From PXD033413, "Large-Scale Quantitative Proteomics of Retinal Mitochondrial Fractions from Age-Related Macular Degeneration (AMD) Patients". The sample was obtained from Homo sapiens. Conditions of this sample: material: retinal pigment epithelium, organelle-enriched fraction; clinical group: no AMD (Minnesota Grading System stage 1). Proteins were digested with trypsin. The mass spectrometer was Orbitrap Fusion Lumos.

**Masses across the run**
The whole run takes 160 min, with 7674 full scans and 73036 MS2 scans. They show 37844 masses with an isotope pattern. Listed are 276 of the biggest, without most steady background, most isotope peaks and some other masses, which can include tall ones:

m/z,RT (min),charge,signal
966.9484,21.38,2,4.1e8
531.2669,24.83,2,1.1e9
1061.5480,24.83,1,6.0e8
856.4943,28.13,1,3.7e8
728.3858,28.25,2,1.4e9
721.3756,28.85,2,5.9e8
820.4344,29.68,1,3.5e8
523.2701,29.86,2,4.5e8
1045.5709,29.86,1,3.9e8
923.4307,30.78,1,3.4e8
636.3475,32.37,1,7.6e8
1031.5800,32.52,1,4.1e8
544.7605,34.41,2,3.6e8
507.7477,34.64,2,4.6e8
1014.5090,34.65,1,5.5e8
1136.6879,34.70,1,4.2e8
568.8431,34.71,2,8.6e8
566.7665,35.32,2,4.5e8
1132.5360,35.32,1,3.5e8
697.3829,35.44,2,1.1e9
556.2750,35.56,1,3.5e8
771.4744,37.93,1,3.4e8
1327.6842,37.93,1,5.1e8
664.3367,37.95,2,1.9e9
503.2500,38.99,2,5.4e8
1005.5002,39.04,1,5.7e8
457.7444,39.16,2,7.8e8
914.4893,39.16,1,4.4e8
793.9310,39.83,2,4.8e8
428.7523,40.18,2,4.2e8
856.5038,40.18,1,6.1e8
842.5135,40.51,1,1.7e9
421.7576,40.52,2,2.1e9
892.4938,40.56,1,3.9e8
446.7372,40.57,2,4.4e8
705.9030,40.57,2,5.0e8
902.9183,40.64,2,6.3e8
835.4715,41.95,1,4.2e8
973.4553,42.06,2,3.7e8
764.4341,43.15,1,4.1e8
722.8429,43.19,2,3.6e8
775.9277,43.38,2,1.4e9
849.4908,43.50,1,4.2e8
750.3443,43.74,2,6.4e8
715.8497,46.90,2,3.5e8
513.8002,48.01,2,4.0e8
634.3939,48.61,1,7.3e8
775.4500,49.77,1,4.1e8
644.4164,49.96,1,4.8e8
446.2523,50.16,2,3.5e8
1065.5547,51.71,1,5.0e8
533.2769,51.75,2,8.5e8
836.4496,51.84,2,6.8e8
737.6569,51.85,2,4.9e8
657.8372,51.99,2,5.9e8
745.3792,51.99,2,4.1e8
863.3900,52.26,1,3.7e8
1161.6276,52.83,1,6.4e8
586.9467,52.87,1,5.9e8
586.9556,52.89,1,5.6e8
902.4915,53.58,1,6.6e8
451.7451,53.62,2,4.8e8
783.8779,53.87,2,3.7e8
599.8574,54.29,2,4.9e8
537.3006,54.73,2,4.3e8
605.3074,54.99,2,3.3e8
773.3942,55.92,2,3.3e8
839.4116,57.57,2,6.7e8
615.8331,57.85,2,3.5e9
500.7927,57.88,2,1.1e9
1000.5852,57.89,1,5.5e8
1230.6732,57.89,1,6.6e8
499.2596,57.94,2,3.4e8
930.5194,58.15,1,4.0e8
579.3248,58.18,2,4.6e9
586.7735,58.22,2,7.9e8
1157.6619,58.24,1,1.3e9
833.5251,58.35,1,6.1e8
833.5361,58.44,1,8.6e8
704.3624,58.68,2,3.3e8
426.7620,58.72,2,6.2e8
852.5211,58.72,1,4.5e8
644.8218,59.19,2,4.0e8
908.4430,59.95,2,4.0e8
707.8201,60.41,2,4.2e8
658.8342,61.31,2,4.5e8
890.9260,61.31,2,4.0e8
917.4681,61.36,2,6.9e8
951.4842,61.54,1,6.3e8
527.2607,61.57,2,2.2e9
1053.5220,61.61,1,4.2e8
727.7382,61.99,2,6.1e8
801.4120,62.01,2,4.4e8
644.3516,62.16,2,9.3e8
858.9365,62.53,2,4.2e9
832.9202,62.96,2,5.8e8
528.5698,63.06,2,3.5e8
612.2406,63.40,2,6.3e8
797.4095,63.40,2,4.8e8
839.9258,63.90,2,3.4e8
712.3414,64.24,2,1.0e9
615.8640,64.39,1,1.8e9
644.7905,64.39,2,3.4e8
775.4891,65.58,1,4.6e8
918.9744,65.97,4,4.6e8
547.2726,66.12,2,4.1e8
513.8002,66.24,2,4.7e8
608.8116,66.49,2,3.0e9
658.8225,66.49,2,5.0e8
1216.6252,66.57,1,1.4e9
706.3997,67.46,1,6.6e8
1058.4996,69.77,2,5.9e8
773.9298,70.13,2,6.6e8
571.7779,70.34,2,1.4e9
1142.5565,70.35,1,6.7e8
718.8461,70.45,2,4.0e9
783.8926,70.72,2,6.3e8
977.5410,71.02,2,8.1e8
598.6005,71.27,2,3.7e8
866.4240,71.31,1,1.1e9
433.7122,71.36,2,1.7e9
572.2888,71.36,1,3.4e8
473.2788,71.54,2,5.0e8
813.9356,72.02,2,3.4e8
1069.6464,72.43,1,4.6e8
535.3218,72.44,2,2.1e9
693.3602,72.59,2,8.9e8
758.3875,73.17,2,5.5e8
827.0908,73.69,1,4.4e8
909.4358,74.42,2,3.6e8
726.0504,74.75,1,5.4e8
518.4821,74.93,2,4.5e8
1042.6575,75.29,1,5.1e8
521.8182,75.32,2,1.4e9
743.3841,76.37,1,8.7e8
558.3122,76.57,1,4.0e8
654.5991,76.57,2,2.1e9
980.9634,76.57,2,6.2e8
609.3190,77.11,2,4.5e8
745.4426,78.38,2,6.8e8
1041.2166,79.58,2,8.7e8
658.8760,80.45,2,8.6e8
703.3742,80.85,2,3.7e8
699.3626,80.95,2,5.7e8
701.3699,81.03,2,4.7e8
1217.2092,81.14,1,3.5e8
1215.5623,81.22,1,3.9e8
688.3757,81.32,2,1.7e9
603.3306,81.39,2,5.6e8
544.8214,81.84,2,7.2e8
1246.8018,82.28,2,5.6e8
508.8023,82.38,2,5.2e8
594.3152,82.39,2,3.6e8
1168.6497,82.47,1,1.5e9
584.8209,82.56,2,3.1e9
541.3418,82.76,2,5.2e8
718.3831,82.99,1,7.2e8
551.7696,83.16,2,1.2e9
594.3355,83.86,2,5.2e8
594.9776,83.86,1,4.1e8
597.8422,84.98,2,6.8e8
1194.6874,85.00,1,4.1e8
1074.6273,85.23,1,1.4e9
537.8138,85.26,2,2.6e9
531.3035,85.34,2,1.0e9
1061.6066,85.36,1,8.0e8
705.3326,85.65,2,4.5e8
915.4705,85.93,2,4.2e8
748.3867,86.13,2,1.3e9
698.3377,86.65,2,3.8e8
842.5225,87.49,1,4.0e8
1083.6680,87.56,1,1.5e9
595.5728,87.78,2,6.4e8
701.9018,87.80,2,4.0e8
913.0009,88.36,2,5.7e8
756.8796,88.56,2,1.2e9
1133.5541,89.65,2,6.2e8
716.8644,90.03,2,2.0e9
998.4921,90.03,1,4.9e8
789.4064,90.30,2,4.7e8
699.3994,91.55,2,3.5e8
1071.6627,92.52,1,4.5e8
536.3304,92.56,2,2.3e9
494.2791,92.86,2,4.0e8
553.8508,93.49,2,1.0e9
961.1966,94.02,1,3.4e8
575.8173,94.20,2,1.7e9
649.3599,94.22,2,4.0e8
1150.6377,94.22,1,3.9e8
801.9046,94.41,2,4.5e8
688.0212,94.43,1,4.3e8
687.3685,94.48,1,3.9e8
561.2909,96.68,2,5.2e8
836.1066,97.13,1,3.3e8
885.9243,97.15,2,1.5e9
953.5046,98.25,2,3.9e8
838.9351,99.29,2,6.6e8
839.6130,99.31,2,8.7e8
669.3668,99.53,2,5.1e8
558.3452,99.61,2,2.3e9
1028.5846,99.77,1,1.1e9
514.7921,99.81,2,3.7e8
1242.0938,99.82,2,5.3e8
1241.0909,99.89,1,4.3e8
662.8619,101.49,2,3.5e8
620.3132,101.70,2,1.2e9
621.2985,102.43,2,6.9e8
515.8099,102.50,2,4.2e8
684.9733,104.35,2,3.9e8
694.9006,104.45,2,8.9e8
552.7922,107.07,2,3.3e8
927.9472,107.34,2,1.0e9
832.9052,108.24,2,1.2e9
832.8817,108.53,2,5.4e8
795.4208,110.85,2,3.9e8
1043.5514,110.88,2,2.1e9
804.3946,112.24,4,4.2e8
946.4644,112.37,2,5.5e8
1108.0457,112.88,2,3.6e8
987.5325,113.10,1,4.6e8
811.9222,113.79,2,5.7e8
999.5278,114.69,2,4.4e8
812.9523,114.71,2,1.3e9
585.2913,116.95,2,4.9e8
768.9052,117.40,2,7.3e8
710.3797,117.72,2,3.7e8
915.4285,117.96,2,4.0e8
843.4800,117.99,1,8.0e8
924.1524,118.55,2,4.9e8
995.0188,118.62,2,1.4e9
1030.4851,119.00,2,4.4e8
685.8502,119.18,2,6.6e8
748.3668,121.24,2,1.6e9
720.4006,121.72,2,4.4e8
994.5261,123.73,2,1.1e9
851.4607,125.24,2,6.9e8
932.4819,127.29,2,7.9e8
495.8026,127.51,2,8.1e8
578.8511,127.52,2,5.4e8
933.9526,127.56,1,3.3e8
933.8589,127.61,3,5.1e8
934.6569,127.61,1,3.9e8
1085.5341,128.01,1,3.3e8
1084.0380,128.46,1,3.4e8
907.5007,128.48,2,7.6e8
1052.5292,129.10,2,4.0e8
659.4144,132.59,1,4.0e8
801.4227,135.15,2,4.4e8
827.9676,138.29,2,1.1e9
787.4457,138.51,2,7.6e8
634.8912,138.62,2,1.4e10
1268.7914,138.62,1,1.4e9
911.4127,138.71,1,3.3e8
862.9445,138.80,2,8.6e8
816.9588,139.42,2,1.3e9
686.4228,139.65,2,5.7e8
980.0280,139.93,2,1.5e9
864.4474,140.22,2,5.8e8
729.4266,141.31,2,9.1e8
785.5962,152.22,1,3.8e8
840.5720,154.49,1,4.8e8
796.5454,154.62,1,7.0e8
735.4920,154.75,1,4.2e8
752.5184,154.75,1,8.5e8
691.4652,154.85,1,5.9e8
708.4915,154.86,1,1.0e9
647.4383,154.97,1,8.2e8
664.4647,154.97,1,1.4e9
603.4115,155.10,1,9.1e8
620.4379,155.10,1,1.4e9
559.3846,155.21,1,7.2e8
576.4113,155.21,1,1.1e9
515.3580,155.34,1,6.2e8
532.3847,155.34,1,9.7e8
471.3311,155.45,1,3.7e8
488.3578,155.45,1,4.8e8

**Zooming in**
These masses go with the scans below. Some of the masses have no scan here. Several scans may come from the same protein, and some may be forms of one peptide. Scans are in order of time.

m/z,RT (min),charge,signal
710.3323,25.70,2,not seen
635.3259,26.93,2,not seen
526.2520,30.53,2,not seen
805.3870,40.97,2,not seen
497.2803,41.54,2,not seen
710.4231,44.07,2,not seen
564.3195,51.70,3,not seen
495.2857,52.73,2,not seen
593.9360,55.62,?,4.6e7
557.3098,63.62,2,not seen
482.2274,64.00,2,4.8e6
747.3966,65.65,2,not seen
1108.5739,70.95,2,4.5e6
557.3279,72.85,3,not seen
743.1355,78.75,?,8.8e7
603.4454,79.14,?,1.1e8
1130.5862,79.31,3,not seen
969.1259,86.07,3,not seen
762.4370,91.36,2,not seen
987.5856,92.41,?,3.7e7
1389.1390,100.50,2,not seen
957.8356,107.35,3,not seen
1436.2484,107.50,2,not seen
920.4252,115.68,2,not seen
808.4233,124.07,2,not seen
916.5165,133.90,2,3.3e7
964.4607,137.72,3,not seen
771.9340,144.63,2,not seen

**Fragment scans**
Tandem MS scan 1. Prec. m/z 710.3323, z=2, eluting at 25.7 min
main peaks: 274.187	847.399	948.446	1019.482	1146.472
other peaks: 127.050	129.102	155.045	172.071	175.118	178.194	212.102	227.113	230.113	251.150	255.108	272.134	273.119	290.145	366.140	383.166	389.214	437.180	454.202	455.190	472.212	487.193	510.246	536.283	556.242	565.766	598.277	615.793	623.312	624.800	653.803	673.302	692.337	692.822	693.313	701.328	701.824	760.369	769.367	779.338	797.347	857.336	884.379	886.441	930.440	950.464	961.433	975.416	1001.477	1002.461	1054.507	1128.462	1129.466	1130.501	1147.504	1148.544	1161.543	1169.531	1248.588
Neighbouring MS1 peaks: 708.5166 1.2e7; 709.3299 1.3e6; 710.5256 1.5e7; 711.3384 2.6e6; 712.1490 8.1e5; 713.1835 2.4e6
Matched peaks: [(175.118, "y1 +R"), (274.187, "y2 +V"), (389.214, "y3 +D"), (536.283, "y4 +F"), (623.312, "y5 +S"), (760.369, "y6 +H"), (847.399, "y7 +S"), (948.446, "y8 +T"), (1019.482, "y9 +A"), (510.246, "y9^2+"), (1248.588, "y11 +TQ"), (624.800, "y11^2+"), (172.071, "b2 +GN"), (273.119, "b3 +T"), (472.212, "b5 +QA"), (797.347, "b8 +TSH"), (884.379, "b9 +S"), (1146.472, "b11 +FD"), (930.440, "y8-18"), (1001.477, "y9-18"), (1002.461, "y9-17"), (565.766, "y10-17^2+"), (615.793, "y11-18^2+"), (673.302, "y12-17^2+"), (155.045, "b2-17"), (255.108, "b3-18"), (383.166, "b4-18"), (454.202, "b5-18"), (455.190, "b5-17"), (779.338, "b8-18"), (1128.462, "b11-18"), (701.328, "prec-18^2+"), (701.824, "prec-17^2+"), (212.102, "internal TQ-18"), (230.113, "internal TQ"), (487.193, "internal HSFD")]
Call: GNTQATSHSFDVR (0.99)
From: Protein odr-4 homolog (ODR4, Q5SWX8)

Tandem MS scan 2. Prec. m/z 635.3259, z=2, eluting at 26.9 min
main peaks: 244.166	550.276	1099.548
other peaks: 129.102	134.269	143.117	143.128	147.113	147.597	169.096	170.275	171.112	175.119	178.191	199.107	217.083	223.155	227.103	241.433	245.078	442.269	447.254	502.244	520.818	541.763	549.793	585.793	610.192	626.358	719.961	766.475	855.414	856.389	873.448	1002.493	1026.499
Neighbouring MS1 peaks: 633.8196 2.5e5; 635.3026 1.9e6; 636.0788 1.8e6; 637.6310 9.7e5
Matched peaks: [(147.113, "y1 +K"), (244.166, "y2 +P"), (873.448, "y7"), (1002.493, "y8 +E"), (1099.548, "y9 +P"), (550.276, "y9^2+"), (585.793, "y10^2+ +A"), (171.112, "b2 +VA"), (1026.499, "b9"), (129.102, "y1-18"), (541.763, "y9-17^2+"), (143.117, "a2"), (169.096, "internal AP"), (199.107, "internal PE-28"), (227.103, "internal PE")]
Call: VAPEGWKEEPK (0.99)
From: Tyrosine-protein phosphatase non-receptor type 13 (PTPN13, Q12923)

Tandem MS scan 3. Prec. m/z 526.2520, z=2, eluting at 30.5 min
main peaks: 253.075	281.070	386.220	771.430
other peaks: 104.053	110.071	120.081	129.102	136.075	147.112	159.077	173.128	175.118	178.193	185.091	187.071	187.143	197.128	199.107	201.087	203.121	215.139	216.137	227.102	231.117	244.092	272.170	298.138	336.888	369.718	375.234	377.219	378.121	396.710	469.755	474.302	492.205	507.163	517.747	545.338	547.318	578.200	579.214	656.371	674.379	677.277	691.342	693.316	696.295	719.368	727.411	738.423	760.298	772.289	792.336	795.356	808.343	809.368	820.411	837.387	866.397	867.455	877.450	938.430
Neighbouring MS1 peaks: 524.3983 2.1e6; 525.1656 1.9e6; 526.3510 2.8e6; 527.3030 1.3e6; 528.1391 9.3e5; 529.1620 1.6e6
Matched peaks: [(175.118, "y1 +R"), (375.234, "y3 +TV"), (474.302, "y4 +V"), (545.338, "y5 +A"), (674.379, "y6 +E"), (771.430, "y7 +P"), (386.220, "y7^2+"), (281.070, "b2 +C(pyrocam)H"), (378.121, "b3 +P"), (507.163, "b4 +E"), (578.200, "b5 +A"), (656.371, "y6-18"), (377.219, "y7-18^2+"), (760.298, "b7-18"), (253.075, "a2"), (199.107, "internal PE-28"), (201.087, "internal EA"), (227.102, "internal PE"), (298.138, "internal PEA"), (110.071, "imm H")]
Call: C(pyrocam)HPEAVTVR (0.75)
From: Tyrosine-protein phosphatase non-receptor type 13 (PTPN13, Q12923), if the peptide is right

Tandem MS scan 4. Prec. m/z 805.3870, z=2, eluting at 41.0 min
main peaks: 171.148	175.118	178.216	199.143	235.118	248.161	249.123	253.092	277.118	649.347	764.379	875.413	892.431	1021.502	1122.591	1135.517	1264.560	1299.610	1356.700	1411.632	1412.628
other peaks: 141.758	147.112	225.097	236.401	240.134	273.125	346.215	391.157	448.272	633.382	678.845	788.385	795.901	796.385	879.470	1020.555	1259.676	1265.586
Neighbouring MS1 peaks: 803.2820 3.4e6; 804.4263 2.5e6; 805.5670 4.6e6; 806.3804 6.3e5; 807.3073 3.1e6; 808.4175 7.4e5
Matched peaks: [(147.112, "y1 +K"), (248.161, "y2 +T"), (448.272, "y4 +SL"), (649.347, "y6 +NS"), (764.379, "y7 +D"), (892.431, "y8 +Q"), (1135.517, "y10 +NE"), (1264.560, "y11 +E"), (1411.632, "y12 +F"), (199.143, "b2 +VV"), (346.215, "b3 +F"), (875.413, "y8-17"), (171.148, "a2"), (796.385, "prec-18^2+"), (249.123, "internal FE-28"), (277.118, "internal FE"), (391.157, "internal FEN"), (1412.628, "y12 13C")]
Call: VVFENEQDNSSLTK (0.99)
From: Bridge-like lipid transfer protein family member 1 (BLTP1, Q2LD37)

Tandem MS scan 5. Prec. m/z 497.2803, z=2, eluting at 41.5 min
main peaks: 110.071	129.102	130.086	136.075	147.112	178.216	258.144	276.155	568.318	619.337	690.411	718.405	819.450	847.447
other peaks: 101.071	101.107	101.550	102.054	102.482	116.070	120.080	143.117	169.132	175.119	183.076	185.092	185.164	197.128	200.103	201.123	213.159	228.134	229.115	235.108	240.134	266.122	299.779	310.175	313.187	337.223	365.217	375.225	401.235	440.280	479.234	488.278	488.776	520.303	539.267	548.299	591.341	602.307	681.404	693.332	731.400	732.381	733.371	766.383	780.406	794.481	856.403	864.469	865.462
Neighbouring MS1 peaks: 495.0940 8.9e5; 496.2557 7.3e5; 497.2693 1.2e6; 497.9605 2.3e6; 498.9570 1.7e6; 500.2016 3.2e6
Matched peaks: [(147.112, "y1 +K"), (276.155, "y2 +E"), (375.225, "y3 +V"), (401.235, "b3 +RLM"), (548.299, "b4 +F"), (619.337, "b5 +A"), (310.175, "b5^2+"), (718.405, "b6 +V"), (847.447, "b7 +E"), (129.102, "y1-18"), (130.086, "y1-17"), (258.144, "y2-18"), (819.450, "y7-18"), (602.307, "b5-17"), (520.303, "a4"), (591.341, "a5"), (690.411, "a6"), (488.278, "prec-18^2+"), (101.107, "imm K"), (102.054, "imm E"), (120.080, "imm F")]
Call: RLMFAVEK (0.98)
From: Protein odr-4 homolog (ODR4, Q5SWX8)

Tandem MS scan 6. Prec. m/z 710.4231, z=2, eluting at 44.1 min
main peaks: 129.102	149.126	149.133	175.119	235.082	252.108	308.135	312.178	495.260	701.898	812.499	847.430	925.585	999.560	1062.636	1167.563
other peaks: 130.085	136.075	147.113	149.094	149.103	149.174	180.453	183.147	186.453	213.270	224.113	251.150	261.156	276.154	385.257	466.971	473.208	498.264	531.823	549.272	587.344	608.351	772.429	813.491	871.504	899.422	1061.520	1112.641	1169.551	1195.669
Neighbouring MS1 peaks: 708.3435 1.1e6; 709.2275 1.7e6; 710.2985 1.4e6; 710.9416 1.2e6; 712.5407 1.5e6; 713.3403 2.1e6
Matched peaks: [(175.119, "y1 +R"), (385.257, "y3 +PL"), (812.499, "y7"), (925.585, "y8 +L"), (1062.636, "y9 +H"), (531.823, "y9^2+"), (495.260, "b4"), (608.351, "b5 +L"), (587.344, "y10-17^2+"), (701.898, "prec-17^2+")]
Call: KTQHLSLQVPLR (0.90)
From: Bridge-like lipid transfer protein family member 1 (BLTP1, Q2LD37)

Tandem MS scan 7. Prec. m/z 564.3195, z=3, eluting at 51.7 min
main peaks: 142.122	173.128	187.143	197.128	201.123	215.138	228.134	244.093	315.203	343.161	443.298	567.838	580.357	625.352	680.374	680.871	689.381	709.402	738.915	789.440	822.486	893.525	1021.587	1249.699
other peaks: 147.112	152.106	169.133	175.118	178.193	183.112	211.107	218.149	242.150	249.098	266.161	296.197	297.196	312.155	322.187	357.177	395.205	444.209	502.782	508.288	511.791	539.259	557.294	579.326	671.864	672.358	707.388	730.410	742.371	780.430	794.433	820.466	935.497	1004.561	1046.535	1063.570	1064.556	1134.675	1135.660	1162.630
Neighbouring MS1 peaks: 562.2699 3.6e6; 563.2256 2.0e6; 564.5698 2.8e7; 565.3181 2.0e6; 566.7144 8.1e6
Matched peaks: [(147.112, "y1 +K"), (218.149, "y2 +A"), (315.203, "y3 +P"), (443.298, "y4 +K"), (580.357, "y5 +H"), (709.402, "y6 +E"), (822.486, "y7 +L"), (893.525, "y8 +A"), (1021.587, "y9 +Q"), (1134.675, "y10 +I"), (567.838, "y10^2+"), (1249.699, "y11 +D"), (625.352, "y11^2+"), (689.381, "y12^2+ +Q"), (738.915, "y13^2+ +V"), (789.440, "y14^2+ +T"), (215.138, "b2 +LT"), (557.294, "b5 +VQD"), (201.123, "y2-17"), (297.196, "y3-18"), (1004.561, "y9-17"), (502.782, "y9-17^2+"), (680.871, "y12-17^2+"), (730.410, "y13-17^2+"), (197.128, "b2-18"), (296.197, "b3-18"), (780.430, "b7-18"), (680.374, "b12-17^2+"), (187.143, "a2"), (228.134, "internal VQ"), (242.150, "internal IQ"), (244.093, "internal QD"), (266.161, "internal HK"), (343.161, "internal VQD"), (357.177, "internal QDI"), (395.205, "internal EHK"), (444.209, "internal TVQD"), (508.288, "internal LEHK")]
Call: LTVQDIQALEHKPAK (0.99)
From: Peroxisome assembly protein 12 (PEX12, O00623)

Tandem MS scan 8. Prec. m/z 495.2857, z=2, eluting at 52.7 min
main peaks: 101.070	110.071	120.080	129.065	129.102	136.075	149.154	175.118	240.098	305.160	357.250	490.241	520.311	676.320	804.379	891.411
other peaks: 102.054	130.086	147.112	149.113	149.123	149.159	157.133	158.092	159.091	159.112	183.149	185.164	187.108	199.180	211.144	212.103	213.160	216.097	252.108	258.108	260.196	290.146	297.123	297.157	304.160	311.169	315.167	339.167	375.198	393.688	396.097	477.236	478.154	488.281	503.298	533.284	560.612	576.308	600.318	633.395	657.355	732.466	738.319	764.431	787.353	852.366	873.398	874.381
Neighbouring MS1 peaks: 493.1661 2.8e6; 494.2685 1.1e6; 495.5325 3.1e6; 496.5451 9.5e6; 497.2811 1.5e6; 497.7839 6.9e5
Matched peaks: [(147.112, "y1 +K"), (260.196, "y2 +L"), (357.250, "y3 +P"), (520.311, "y4 +Y"), (633.395, "y5 +I"), (732.466, "y6 +V"), (258.108, "b2 +EQ"), (129.102, "y1-18"), (130.086, "y1-17"), (240.098, "b2-18"), (339.167, "b3-18"), (102.054, "a1"), (101.070, "imm Q"), (136.075, "imm Y")]
Call: EQVIYPLK (0.99)
From: Lysosomal cobalamin transporter ABCD4 (ABCD4, O14678)

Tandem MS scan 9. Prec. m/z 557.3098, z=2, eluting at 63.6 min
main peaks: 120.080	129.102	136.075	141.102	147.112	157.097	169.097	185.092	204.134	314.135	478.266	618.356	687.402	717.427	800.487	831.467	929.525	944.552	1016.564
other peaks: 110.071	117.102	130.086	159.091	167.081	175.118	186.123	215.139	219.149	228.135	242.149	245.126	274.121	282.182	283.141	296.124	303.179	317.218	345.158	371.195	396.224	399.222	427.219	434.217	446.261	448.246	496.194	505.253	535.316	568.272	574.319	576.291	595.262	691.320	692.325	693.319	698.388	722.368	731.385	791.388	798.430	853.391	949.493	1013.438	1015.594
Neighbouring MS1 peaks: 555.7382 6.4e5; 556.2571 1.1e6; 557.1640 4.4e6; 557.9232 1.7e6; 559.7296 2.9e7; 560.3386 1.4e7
Matched peaks: [(147.112, "y1 +K"), (204.134, "y2 +G"), (317.218, "y3 +L"), (446.261, "y4 +E"), (574.319, "y5 +Q"), (687.402, "y6 +L"), (800.487, "y7 +I"), (929.525, "y8 +E"), (1016.564, "y9 +S"), (185.092, "b2 +PS"), (314.135, "b3 +E"), (427.219, "b4 +I"), (129.102, "y1-18"), (130.086, "y1-17"), (186.123, "y2-18"), (167.081, "b2-18"), (296.124, "b3-18"), (949.493, "b9-18"), (157.097, "a2"), (399.222, "a4"), (371.195, "internal LQE")]
Call: PSEILQELGK (0.99)
From: Glutaminase kidney isoform, mitochondrial (GLS, O94925)

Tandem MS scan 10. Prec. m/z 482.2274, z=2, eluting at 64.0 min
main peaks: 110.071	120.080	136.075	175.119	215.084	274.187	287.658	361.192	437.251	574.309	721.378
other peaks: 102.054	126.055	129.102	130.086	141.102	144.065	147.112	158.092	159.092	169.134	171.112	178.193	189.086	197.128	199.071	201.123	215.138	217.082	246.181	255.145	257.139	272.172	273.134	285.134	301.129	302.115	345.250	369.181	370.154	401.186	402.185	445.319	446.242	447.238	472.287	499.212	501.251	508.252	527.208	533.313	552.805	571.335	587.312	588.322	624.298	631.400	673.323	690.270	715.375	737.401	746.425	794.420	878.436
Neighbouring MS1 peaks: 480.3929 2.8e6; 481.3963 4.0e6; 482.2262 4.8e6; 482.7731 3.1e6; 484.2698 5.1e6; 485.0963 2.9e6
Matched peaks: [(175.119, "y1 +R"), (274.187, "y2 +V"), (437.251, "y3 +Y"), (574.309, "y4 +H"), (287.658, "y4^2+"), (721.378, "y5 +F"), (361.192, "y5^2+"), (527.208, "b4"), (690.270, "b5 +Y"), (158.092, "y1-17"), (215.084, "a2"), (499.212, "a4"), (257.139, "internal FH-28"), (273.134, "internal HY-28"), (285.134, "internal FH"), (301.129, "internal HY"), (110.071, "imm H"), (120.080, "imm F"), (136.075, "imm Y")]
Call: C(pyrocam)VFHYVR (0.75)
From: Peroxisome assembly protein 12 (PEX12, O00623), if the peptide is right

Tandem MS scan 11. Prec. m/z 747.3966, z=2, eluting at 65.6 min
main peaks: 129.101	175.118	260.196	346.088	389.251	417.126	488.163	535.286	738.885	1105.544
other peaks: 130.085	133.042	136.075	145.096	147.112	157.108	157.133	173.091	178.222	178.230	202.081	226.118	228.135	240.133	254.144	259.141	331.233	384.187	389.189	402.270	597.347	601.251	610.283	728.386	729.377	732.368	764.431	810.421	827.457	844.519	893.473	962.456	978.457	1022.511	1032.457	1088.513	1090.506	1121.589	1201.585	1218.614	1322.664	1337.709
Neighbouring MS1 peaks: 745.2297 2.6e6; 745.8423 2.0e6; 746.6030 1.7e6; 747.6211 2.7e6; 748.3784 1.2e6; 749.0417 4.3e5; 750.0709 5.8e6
Matched peaks: [(175.118, "y1 +R"), (389.251, "y3 +IT"), (597.347, "b7"), (728.386, "b8 +M"), (827.457, "b9 +V"), (1105.544, "b11 +YD"), (1218.614, "b12 +I"), (157.108, "y1-18"), (259.141, "y2-17"), (810.421, "b9-17"), (1088.513, "b11-17"), (738.885, "prec-17^2+"), (136.075, "imm Y")]
Call: RGAAGALMVYDITR (0.99)
From: Ras-related protein Rab-14 (RAB14, P61106)

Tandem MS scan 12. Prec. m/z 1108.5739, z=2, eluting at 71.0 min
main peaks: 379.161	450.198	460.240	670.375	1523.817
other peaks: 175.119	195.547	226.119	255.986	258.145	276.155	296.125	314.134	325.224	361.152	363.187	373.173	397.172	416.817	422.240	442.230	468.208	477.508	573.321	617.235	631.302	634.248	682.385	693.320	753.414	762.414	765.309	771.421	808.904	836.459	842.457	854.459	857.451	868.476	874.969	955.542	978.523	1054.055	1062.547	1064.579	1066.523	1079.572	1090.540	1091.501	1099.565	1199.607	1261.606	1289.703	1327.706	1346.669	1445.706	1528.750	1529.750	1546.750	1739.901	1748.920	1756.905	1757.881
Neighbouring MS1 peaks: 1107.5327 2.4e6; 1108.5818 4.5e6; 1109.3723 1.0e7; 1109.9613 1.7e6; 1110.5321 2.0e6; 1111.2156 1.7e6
Matched peaks: [(276.155, "y2 +EK"), (363.187, "y3 +S"), (460.240, "y4 +P"), (573.321, "y5 +L"), (670.375, "y6 +P"), (771.421, "y7 +T"), (842.457, "y8 +A"), (955.542, "y9 +I"), (1199.607, "y11 +ED"), (1327.706, "y12 +K"), (1523.817, "y14 +PV"), (762.414, "y14^2+"), (1748.920, "y16 +PQ"), (874.969, "y16^2+"), (296.125, "b3 +(pyro)-QPS"), (397.172, "b4 +T"), (468.208, "b5 +A"), (693.320, "b7 +PQ"), (1261.606, "b12"), (631.302, "b12^2+"), (1445.706, "b14 +IA"), (1546.750, "b15 +T"), (1756.905, "b17 +PL"), (258.145, "y2-18"), (442.230, "y4-18"), (753.414, "y7-18"), (379.161, "b4-18"), (450.198, "b5-18"), (1528.750, "b15-18"), (1529.750, "b15-17"), (1739.901, "b17-17"), (1099.565, "prec-18^2+"), (226.119, "internal PQ"), (314.134, "internal PSE"), (325.224, "internal PVK"), (373.173, "internal KED"), (422.240, "internal PQPV")]
Call: (pyro)-QPSTAPQPVKEDIATPLPSEK (0.99)
From: Bridge-like lipid transfer protein family member 1 (BLTP1, Q2LD37)

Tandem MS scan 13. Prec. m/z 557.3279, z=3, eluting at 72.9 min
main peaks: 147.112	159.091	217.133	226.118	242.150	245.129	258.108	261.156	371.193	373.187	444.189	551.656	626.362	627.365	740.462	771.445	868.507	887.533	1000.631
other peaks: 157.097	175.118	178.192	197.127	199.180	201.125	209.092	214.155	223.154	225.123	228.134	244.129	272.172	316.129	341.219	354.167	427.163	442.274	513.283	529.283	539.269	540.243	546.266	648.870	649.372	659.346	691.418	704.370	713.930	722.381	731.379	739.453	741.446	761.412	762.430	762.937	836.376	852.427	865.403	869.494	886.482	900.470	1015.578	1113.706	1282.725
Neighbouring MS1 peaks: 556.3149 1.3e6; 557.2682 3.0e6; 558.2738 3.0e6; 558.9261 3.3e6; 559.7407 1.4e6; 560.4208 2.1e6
Matched peaks: [(147.112, "y1 +K"), (261.156, "y2 +N"), (887.533, "y7"), (1000.631, "y8 +L"), (1113.706, "y9 +L"), (713.930, "y13^2+"), (771.445, "y14^2+ +D"), (244.129, "b2 +KD"), (648.870, "b12^2+"), (762.430, "b14^2+ +LN"), (762.937, "y14-17^2+"), (226.118, "b2-18"), (540.243, "b6-17"), (551.656, "prec-17^3+"), (341.219, "internal LLN"), (649.372, "b12^2+ 13C")]
Call: KDGGAQLLFRPLLNK (0.99)
From: Anoctamin-10 (ANO10, Q9NW15)

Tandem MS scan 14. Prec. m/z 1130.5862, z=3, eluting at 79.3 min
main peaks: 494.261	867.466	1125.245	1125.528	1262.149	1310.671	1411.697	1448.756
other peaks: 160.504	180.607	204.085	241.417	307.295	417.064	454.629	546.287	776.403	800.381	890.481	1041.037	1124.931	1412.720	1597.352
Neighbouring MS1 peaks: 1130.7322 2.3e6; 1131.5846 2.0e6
Matched peaks: [(494.261, "y4"), (867.466, "y7 +PLY"), (1125.528, "y9 +EE"), (1310.671, "y11 +GK"), (1411.697, "y12 +T"), (776.403, "b14^2+"), (1262.149, "b23^2+"), (1448.756, "b26^2+ +PLY"), (1124.931, "prec-17^3+")]
Call: KFEEPRPGFHGVLGINSITGKEEPLYPSYK (0.60)
From: Anoctamin-10 (ANO10, Q9NW15), if the peptide is right

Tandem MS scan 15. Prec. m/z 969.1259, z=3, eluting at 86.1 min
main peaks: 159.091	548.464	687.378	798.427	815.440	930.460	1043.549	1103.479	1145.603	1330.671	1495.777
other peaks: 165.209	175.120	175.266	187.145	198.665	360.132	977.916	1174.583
Matched peaks: [(175.120, "y1 +R"), (687.378, "y6"), (815.440, "y7 +Q"), (930.460, "y8 +D"), (1043.549, "y9 +L"), (1330.671, "y11 +WT"), (1103.479, "b10"), (159.091, "imm W")]
Call: KLADNTDDETLTEEWTLDQPVSQTR (0.90)
From: Bridge-like lipid transfer protein family member 1 (BLTP1, Q2LD37)

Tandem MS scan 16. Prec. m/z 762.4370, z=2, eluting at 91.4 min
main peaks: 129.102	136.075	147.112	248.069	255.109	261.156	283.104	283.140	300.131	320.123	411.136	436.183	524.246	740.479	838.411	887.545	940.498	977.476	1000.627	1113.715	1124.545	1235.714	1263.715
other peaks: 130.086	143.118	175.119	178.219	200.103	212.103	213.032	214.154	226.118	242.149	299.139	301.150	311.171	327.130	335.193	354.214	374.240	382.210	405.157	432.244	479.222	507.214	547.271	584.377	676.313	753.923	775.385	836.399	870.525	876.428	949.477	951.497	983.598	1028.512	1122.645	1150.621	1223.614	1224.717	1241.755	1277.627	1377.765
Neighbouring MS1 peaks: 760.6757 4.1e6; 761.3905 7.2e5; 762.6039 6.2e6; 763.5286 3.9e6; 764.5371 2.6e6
Compared with scan 13, this peptide measures about 146.10 Da lighter. The peaks in common include that scan's y1, y2, y7, y8 and y9.
Matched peaks: [(147.112, "y1 +K"), (261.156, "y2 +N"), (374.240, "y3 +L"), (584.377, "y5 +PL"), (740.479, "y6 +R"), (887.545, "y7 +F"), (1000.627, "y8 +L"), (1113.715, "y9 +L"), (283.104, "b4"), (524.246, "b6 +QL"), (940.498, "b9 +LFR"), (1263.715, "b12 +PLL"), (1377.765, "b13 +N"), (129.102, "y1-18"), (130.086, "y1-17"), (870.525, "y7-17"), (983.598, "y8-17"), (507.214, "b6-17"), (255.109, "a4"), (753.923, "prec-17^2+")]
Call: D(-h2o)GGAQLLFRPLLNK (0.85)
From: Anoctamin-10 (ANO10, Q9NW15)

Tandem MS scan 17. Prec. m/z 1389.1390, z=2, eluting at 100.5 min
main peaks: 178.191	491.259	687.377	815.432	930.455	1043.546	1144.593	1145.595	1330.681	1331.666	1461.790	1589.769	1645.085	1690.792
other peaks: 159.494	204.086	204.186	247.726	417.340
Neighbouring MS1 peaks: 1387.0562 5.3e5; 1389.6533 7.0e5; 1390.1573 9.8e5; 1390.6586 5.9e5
Compared with scan 15, this peptide measures about 128.09 Da lighter. The peaks in common include scan 15's y6, y7, y8, y9 and y11.
Matched peaks: [(491.259, "y4"), (687.377, "y6 +PV"), (815.432, "y7 +Q"), (930.455, "y8 +D"), (1043.546, "y9 +L"), (1144.593, "y10 +T"), (1330.681, "y11 +W"), (1145.595, "y10 13C")]
Call: LADNTDDETLTEEWTLDQPVSQTR (0.90)
From: Bridge-like lipid transfer protein family member 1 (BLTP1, Q2LD37)

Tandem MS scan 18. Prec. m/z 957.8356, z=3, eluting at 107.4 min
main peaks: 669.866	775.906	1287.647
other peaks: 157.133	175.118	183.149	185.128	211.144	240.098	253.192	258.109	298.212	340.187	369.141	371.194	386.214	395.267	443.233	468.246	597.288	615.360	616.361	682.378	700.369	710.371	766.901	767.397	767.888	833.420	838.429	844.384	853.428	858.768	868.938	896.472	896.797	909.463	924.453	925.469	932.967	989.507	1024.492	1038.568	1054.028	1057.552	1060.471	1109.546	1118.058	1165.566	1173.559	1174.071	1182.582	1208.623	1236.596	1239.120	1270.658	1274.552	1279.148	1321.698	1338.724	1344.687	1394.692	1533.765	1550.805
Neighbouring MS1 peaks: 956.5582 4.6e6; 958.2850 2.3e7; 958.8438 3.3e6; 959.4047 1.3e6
Matched peaks: [(175.118, "y1 +R"), (386.214, "y4 +PGG"), (443.233, "y5 +G"), (700.369, "y8 +GSL"), (1038.568, "y11 +PLQ"), (1338.724, "y14 +SGR"), (669.866, "y14^2+"), (1550.805, "y16 +PD"), (775.906, "y16^2+"), (833.420, "y17^2+ +D"), (868.938, "y18^2+ +A"), (932.967, "y19^2+ +Q"), (989.507, "y20^2+ +L"), (1054.028, "y21^2+ +E"), (1118.058, "y22^2+ +Q"), (1182.582, "y23^2+ +E"), (1239.120, "y24^2+ +L"), (1287.647, "y25^2+ +P"), (858.768, "y25^3+"), (185.128, "b2 +AL"), (298.212, "b3 +L"), (395.267, "b4 +P"), (1321.698, "b12"), (1533.765, "b14 +PD"), (766.901, "y16-18^2+"), (767.397, "y16-17^2+"), (924.453, "y19-17^2+"), (1109.546, "y22-17^2+"), (1174.071, "y23-17^2+"), (1279.148, "y25-17^2+"), (157.133, "a2"), (183.149, "internal LP-28"), (211.144, "internal LP"), (240.098, "internal EQ-18"), (258.109, "internal EQ"), (340.187, "internal PLE"), (371.194, "internal LEQ"), (468.246, "internal PLEQ"), (597.288, "internal PLEQE"), (710.371, "internal PLEQEL")]
Call: ALLPLEQELQADPDSGRPLQGSLGPGGR (0.99)
From: Peroxisome biogenesis factor 10 (PEX10, O60683)

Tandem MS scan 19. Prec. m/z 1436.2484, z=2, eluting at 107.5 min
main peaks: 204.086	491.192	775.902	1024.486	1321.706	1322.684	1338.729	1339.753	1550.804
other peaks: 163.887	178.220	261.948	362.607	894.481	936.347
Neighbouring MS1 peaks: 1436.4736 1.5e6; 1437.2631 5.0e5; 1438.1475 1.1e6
Same neutral mass as scan 18, at another charge and at about the same time. Shared peaks include scan 18's b12, y14, y16 and y16^2+.
Matched peaks: [(1338.729, "y14"), (1550.804, "y16 +PD"), (775.902, "y16^2+"), (894.481, "b8"), (1321.706, "b12")]
Call: ALLPLEQELQADPDSGRPLQGSLGPGGR (0.60)
From: Peroxisome biogenesis factor 10 (PEX10, O60683), if the peptide is right

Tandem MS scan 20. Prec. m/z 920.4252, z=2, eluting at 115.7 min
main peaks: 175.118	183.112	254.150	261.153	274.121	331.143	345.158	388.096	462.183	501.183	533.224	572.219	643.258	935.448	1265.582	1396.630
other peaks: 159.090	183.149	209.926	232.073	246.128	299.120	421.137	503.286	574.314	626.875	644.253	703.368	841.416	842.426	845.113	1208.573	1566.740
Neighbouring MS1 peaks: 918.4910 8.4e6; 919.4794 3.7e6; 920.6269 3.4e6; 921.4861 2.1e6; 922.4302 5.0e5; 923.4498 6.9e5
Matched peaks: [(261.153, "y2 +NK"), (503.286, "y4 +LE"), (574.314, "y5 +A"), (703.368, "y6 +E"), (935.448, "y8 +MT"), (1208.573, "y10 +C(cam)I"), (1265.582, "y11 +G"), (1396.630, "y12 +M"), (1566.740, "y14 +AV"), (274.121, "b2 +IC(cam)"), (345.158, "b3 +A"), (246.128, "a2"), (232.073, "internal C(cam)A"), (331.143, "internal C(cam)AV"), (462.183, "internal C(cam)AVM")]
Call: IC(cam)AVMGC(cam)IMTEALENK (0.99)
From: Bridge-like lipid transfer protein family member 1 (BLTP1, Q2LD37)

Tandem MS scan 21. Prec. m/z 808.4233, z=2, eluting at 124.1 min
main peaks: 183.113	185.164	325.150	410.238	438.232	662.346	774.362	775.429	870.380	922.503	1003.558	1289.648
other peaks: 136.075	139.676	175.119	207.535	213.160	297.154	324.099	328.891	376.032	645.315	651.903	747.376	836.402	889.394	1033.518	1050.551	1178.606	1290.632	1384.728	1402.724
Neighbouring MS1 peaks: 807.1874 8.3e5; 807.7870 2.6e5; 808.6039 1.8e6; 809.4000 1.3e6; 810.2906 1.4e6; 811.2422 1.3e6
Matched peaks: [(662.346, "y6"), (775.429, "y7 +I"), (922.503, "y8 +F"), (1050.551, "y9 +Q"), (1178.606, "y10 +Q"), (325.150, "b3 +(pyro)-QVN"), (438.232, "b4 +L"), (645.315, "y6-17"), (1033.518, "y9-17"), (183.113, "a2"), (297.154, "a3"), (410.238, "a4")]
Call: (pyro)-QVNLQQFIQQTGTK (0.90)
From: Ras association domain-containing protein 8 (RASSF8, Q8NHQ8)

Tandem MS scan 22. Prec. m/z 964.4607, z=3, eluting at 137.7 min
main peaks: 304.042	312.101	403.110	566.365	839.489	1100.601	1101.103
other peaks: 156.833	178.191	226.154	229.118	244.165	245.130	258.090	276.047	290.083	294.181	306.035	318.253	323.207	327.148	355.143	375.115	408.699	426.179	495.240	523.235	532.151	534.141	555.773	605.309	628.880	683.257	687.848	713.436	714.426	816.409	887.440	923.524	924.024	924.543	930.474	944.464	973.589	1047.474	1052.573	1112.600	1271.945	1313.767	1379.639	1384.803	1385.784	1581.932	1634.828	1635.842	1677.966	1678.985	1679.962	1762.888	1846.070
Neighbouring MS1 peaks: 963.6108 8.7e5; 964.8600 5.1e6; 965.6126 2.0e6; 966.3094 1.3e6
Matched peaks: [(244.165, "y2 +PK"), (566.365, "y5 +PPK"), (713.436, "y6 +F"), (973.589, "y8 +FL"), (628.880, "y11^2+ +PSV"), (1313.767, "y12 +G"), (1384.803, "y13 +A"), (1677.966, "y16 +PPV"), (839.489, "y16^2+"), (1846.070, "y18 +PA"), (923.524, "y18^2+"), (1100.601, "y21^2+ +PPC(cam)"), (304.042, "b2 +C(pyrocam)C(cam)"), (403.110, "b3 +V"), (532.151, "b4 +E"), (226.154, "y2-18"), (276.047, "a2"), (375.115, "a3"), (229.118, "internal VE"), (245.130, "internal FP"), (258.090, "internal C(cam)P"), (294.181, "internal PPV"), (323.207, "internal PPK"), (355.143, "internal C(cam)PP"), (426.179, "internal PC(cam)PA"), (523.235, "internal PPC(cam)PA"), (924.024, "y18^2+ 13C"), (1101.103, "y21^2+ 13C")]
Call: C(pyrocam)C(cam)VEC(cam)PPC(cam)PAPPVAGPSVFLFPPKPK (0.90)
From: Immunoglobulin heavy constant gamma 2 (IGHG2, P01859)

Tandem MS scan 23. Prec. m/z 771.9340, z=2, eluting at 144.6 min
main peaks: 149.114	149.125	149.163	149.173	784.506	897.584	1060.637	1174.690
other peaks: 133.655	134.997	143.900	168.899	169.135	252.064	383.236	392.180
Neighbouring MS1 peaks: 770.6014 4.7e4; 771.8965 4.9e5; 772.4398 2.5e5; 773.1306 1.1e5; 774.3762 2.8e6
Matched peaks: [(784.506, "y7"), (897.584, "y8 +I"), (1060.637, "y9 +Y"), (1174.690, "y10 +N")]
Call: GDPVNYILQVLVGR (0.90)
From: Fibronectin type III domain-containing protein 3B (FNDC3B, Q53EP0)

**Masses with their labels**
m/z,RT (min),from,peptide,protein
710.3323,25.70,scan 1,GNTQATSHSFDVR,ODR4
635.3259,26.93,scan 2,VAPEGWKEEPK,PTPN13
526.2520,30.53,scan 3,C(pyrocam)HPEAVTVR (uncertain),"PTPN13, if the peptide is right"
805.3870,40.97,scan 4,VVFENEQDNSSLTK,BLTP1
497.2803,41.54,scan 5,RLMFAVEK,ODR4
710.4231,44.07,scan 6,KTQHLSLQVPLR,BLTP1
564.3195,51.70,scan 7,LTVQDIQALEHKPAK,PEX12
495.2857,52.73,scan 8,EQVIYPLK,ABCD4
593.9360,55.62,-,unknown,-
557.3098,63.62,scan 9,PSEILQELGK,GLS
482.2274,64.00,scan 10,C(pyrocam)VFHYVR (uncertain),"PEX12, if the peptide is right"
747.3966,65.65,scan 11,RGAAGALMVYDITR,RAB14
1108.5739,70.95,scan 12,(pyro)-QPSTAPQPVKEDIATPLPSEK,BLTP1
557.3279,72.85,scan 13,KDGGAQLLFRPLLNK,ANO10
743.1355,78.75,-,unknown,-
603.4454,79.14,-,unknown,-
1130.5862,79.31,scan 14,KFEEPRPGFHGVLGINSITGKEEPLYPSYK (uncertain),"ANO10, if the peptide is right"
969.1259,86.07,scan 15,KLADNTDDETLTEEWTLDQPVSQTR,BLTP1
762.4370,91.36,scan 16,D(-h2o)GGAQLLFRPLLNK,ANO10
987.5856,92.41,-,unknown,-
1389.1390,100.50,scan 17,LADNTDDETLTEEWTLDQPVSQTR,BLTP1
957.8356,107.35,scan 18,ALLPLEQELQADPDSGRPLQGSLGPGGR,PEX10
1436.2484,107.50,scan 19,ALLPLEQELQADPDSGRPLQGSLGPGGR (uncertain),"PEX10, if the peptide is right"
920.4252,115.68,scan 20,IC(cam)AVMGC(cam)IMTEALENK,BLTP1
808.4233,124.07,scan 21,(pyro)-QVNLQQFIQQTGTK,RASSF8
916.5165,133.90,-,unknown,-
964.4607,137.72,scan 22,C(pyrocam)C(cam)VEC(cam)PPC(cam)PAPPVAGPSVFLFPPKPK,IGHG2
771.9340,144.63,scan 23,GDPVNYILQVLVGR,FNDC3B

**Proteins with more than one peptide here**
- Scans 1 and 5: 2 peptides of Protein odr-4 homolog (ODR4, Q5SWX8). These scans cover residues 110-117 and 243-255 of its 454 residues.
- Scans 4, 6, 12, 15, 17 and 20: 6 peptides of Bridge-like lipid transfer protein family member 1 (BLTP1, Q2LD37). These scans cover residues 1214-1225, 1590-1614, 2062-2077, 2745-2758 and 2929-2949 of its 5005 residues.
- Scans 13 and 16: 2 peptides of Anoctamin-10 (ANO10, Q9NW15). These scans cover residues 44-58 of its 660 residues. Scan 14 may belong here too.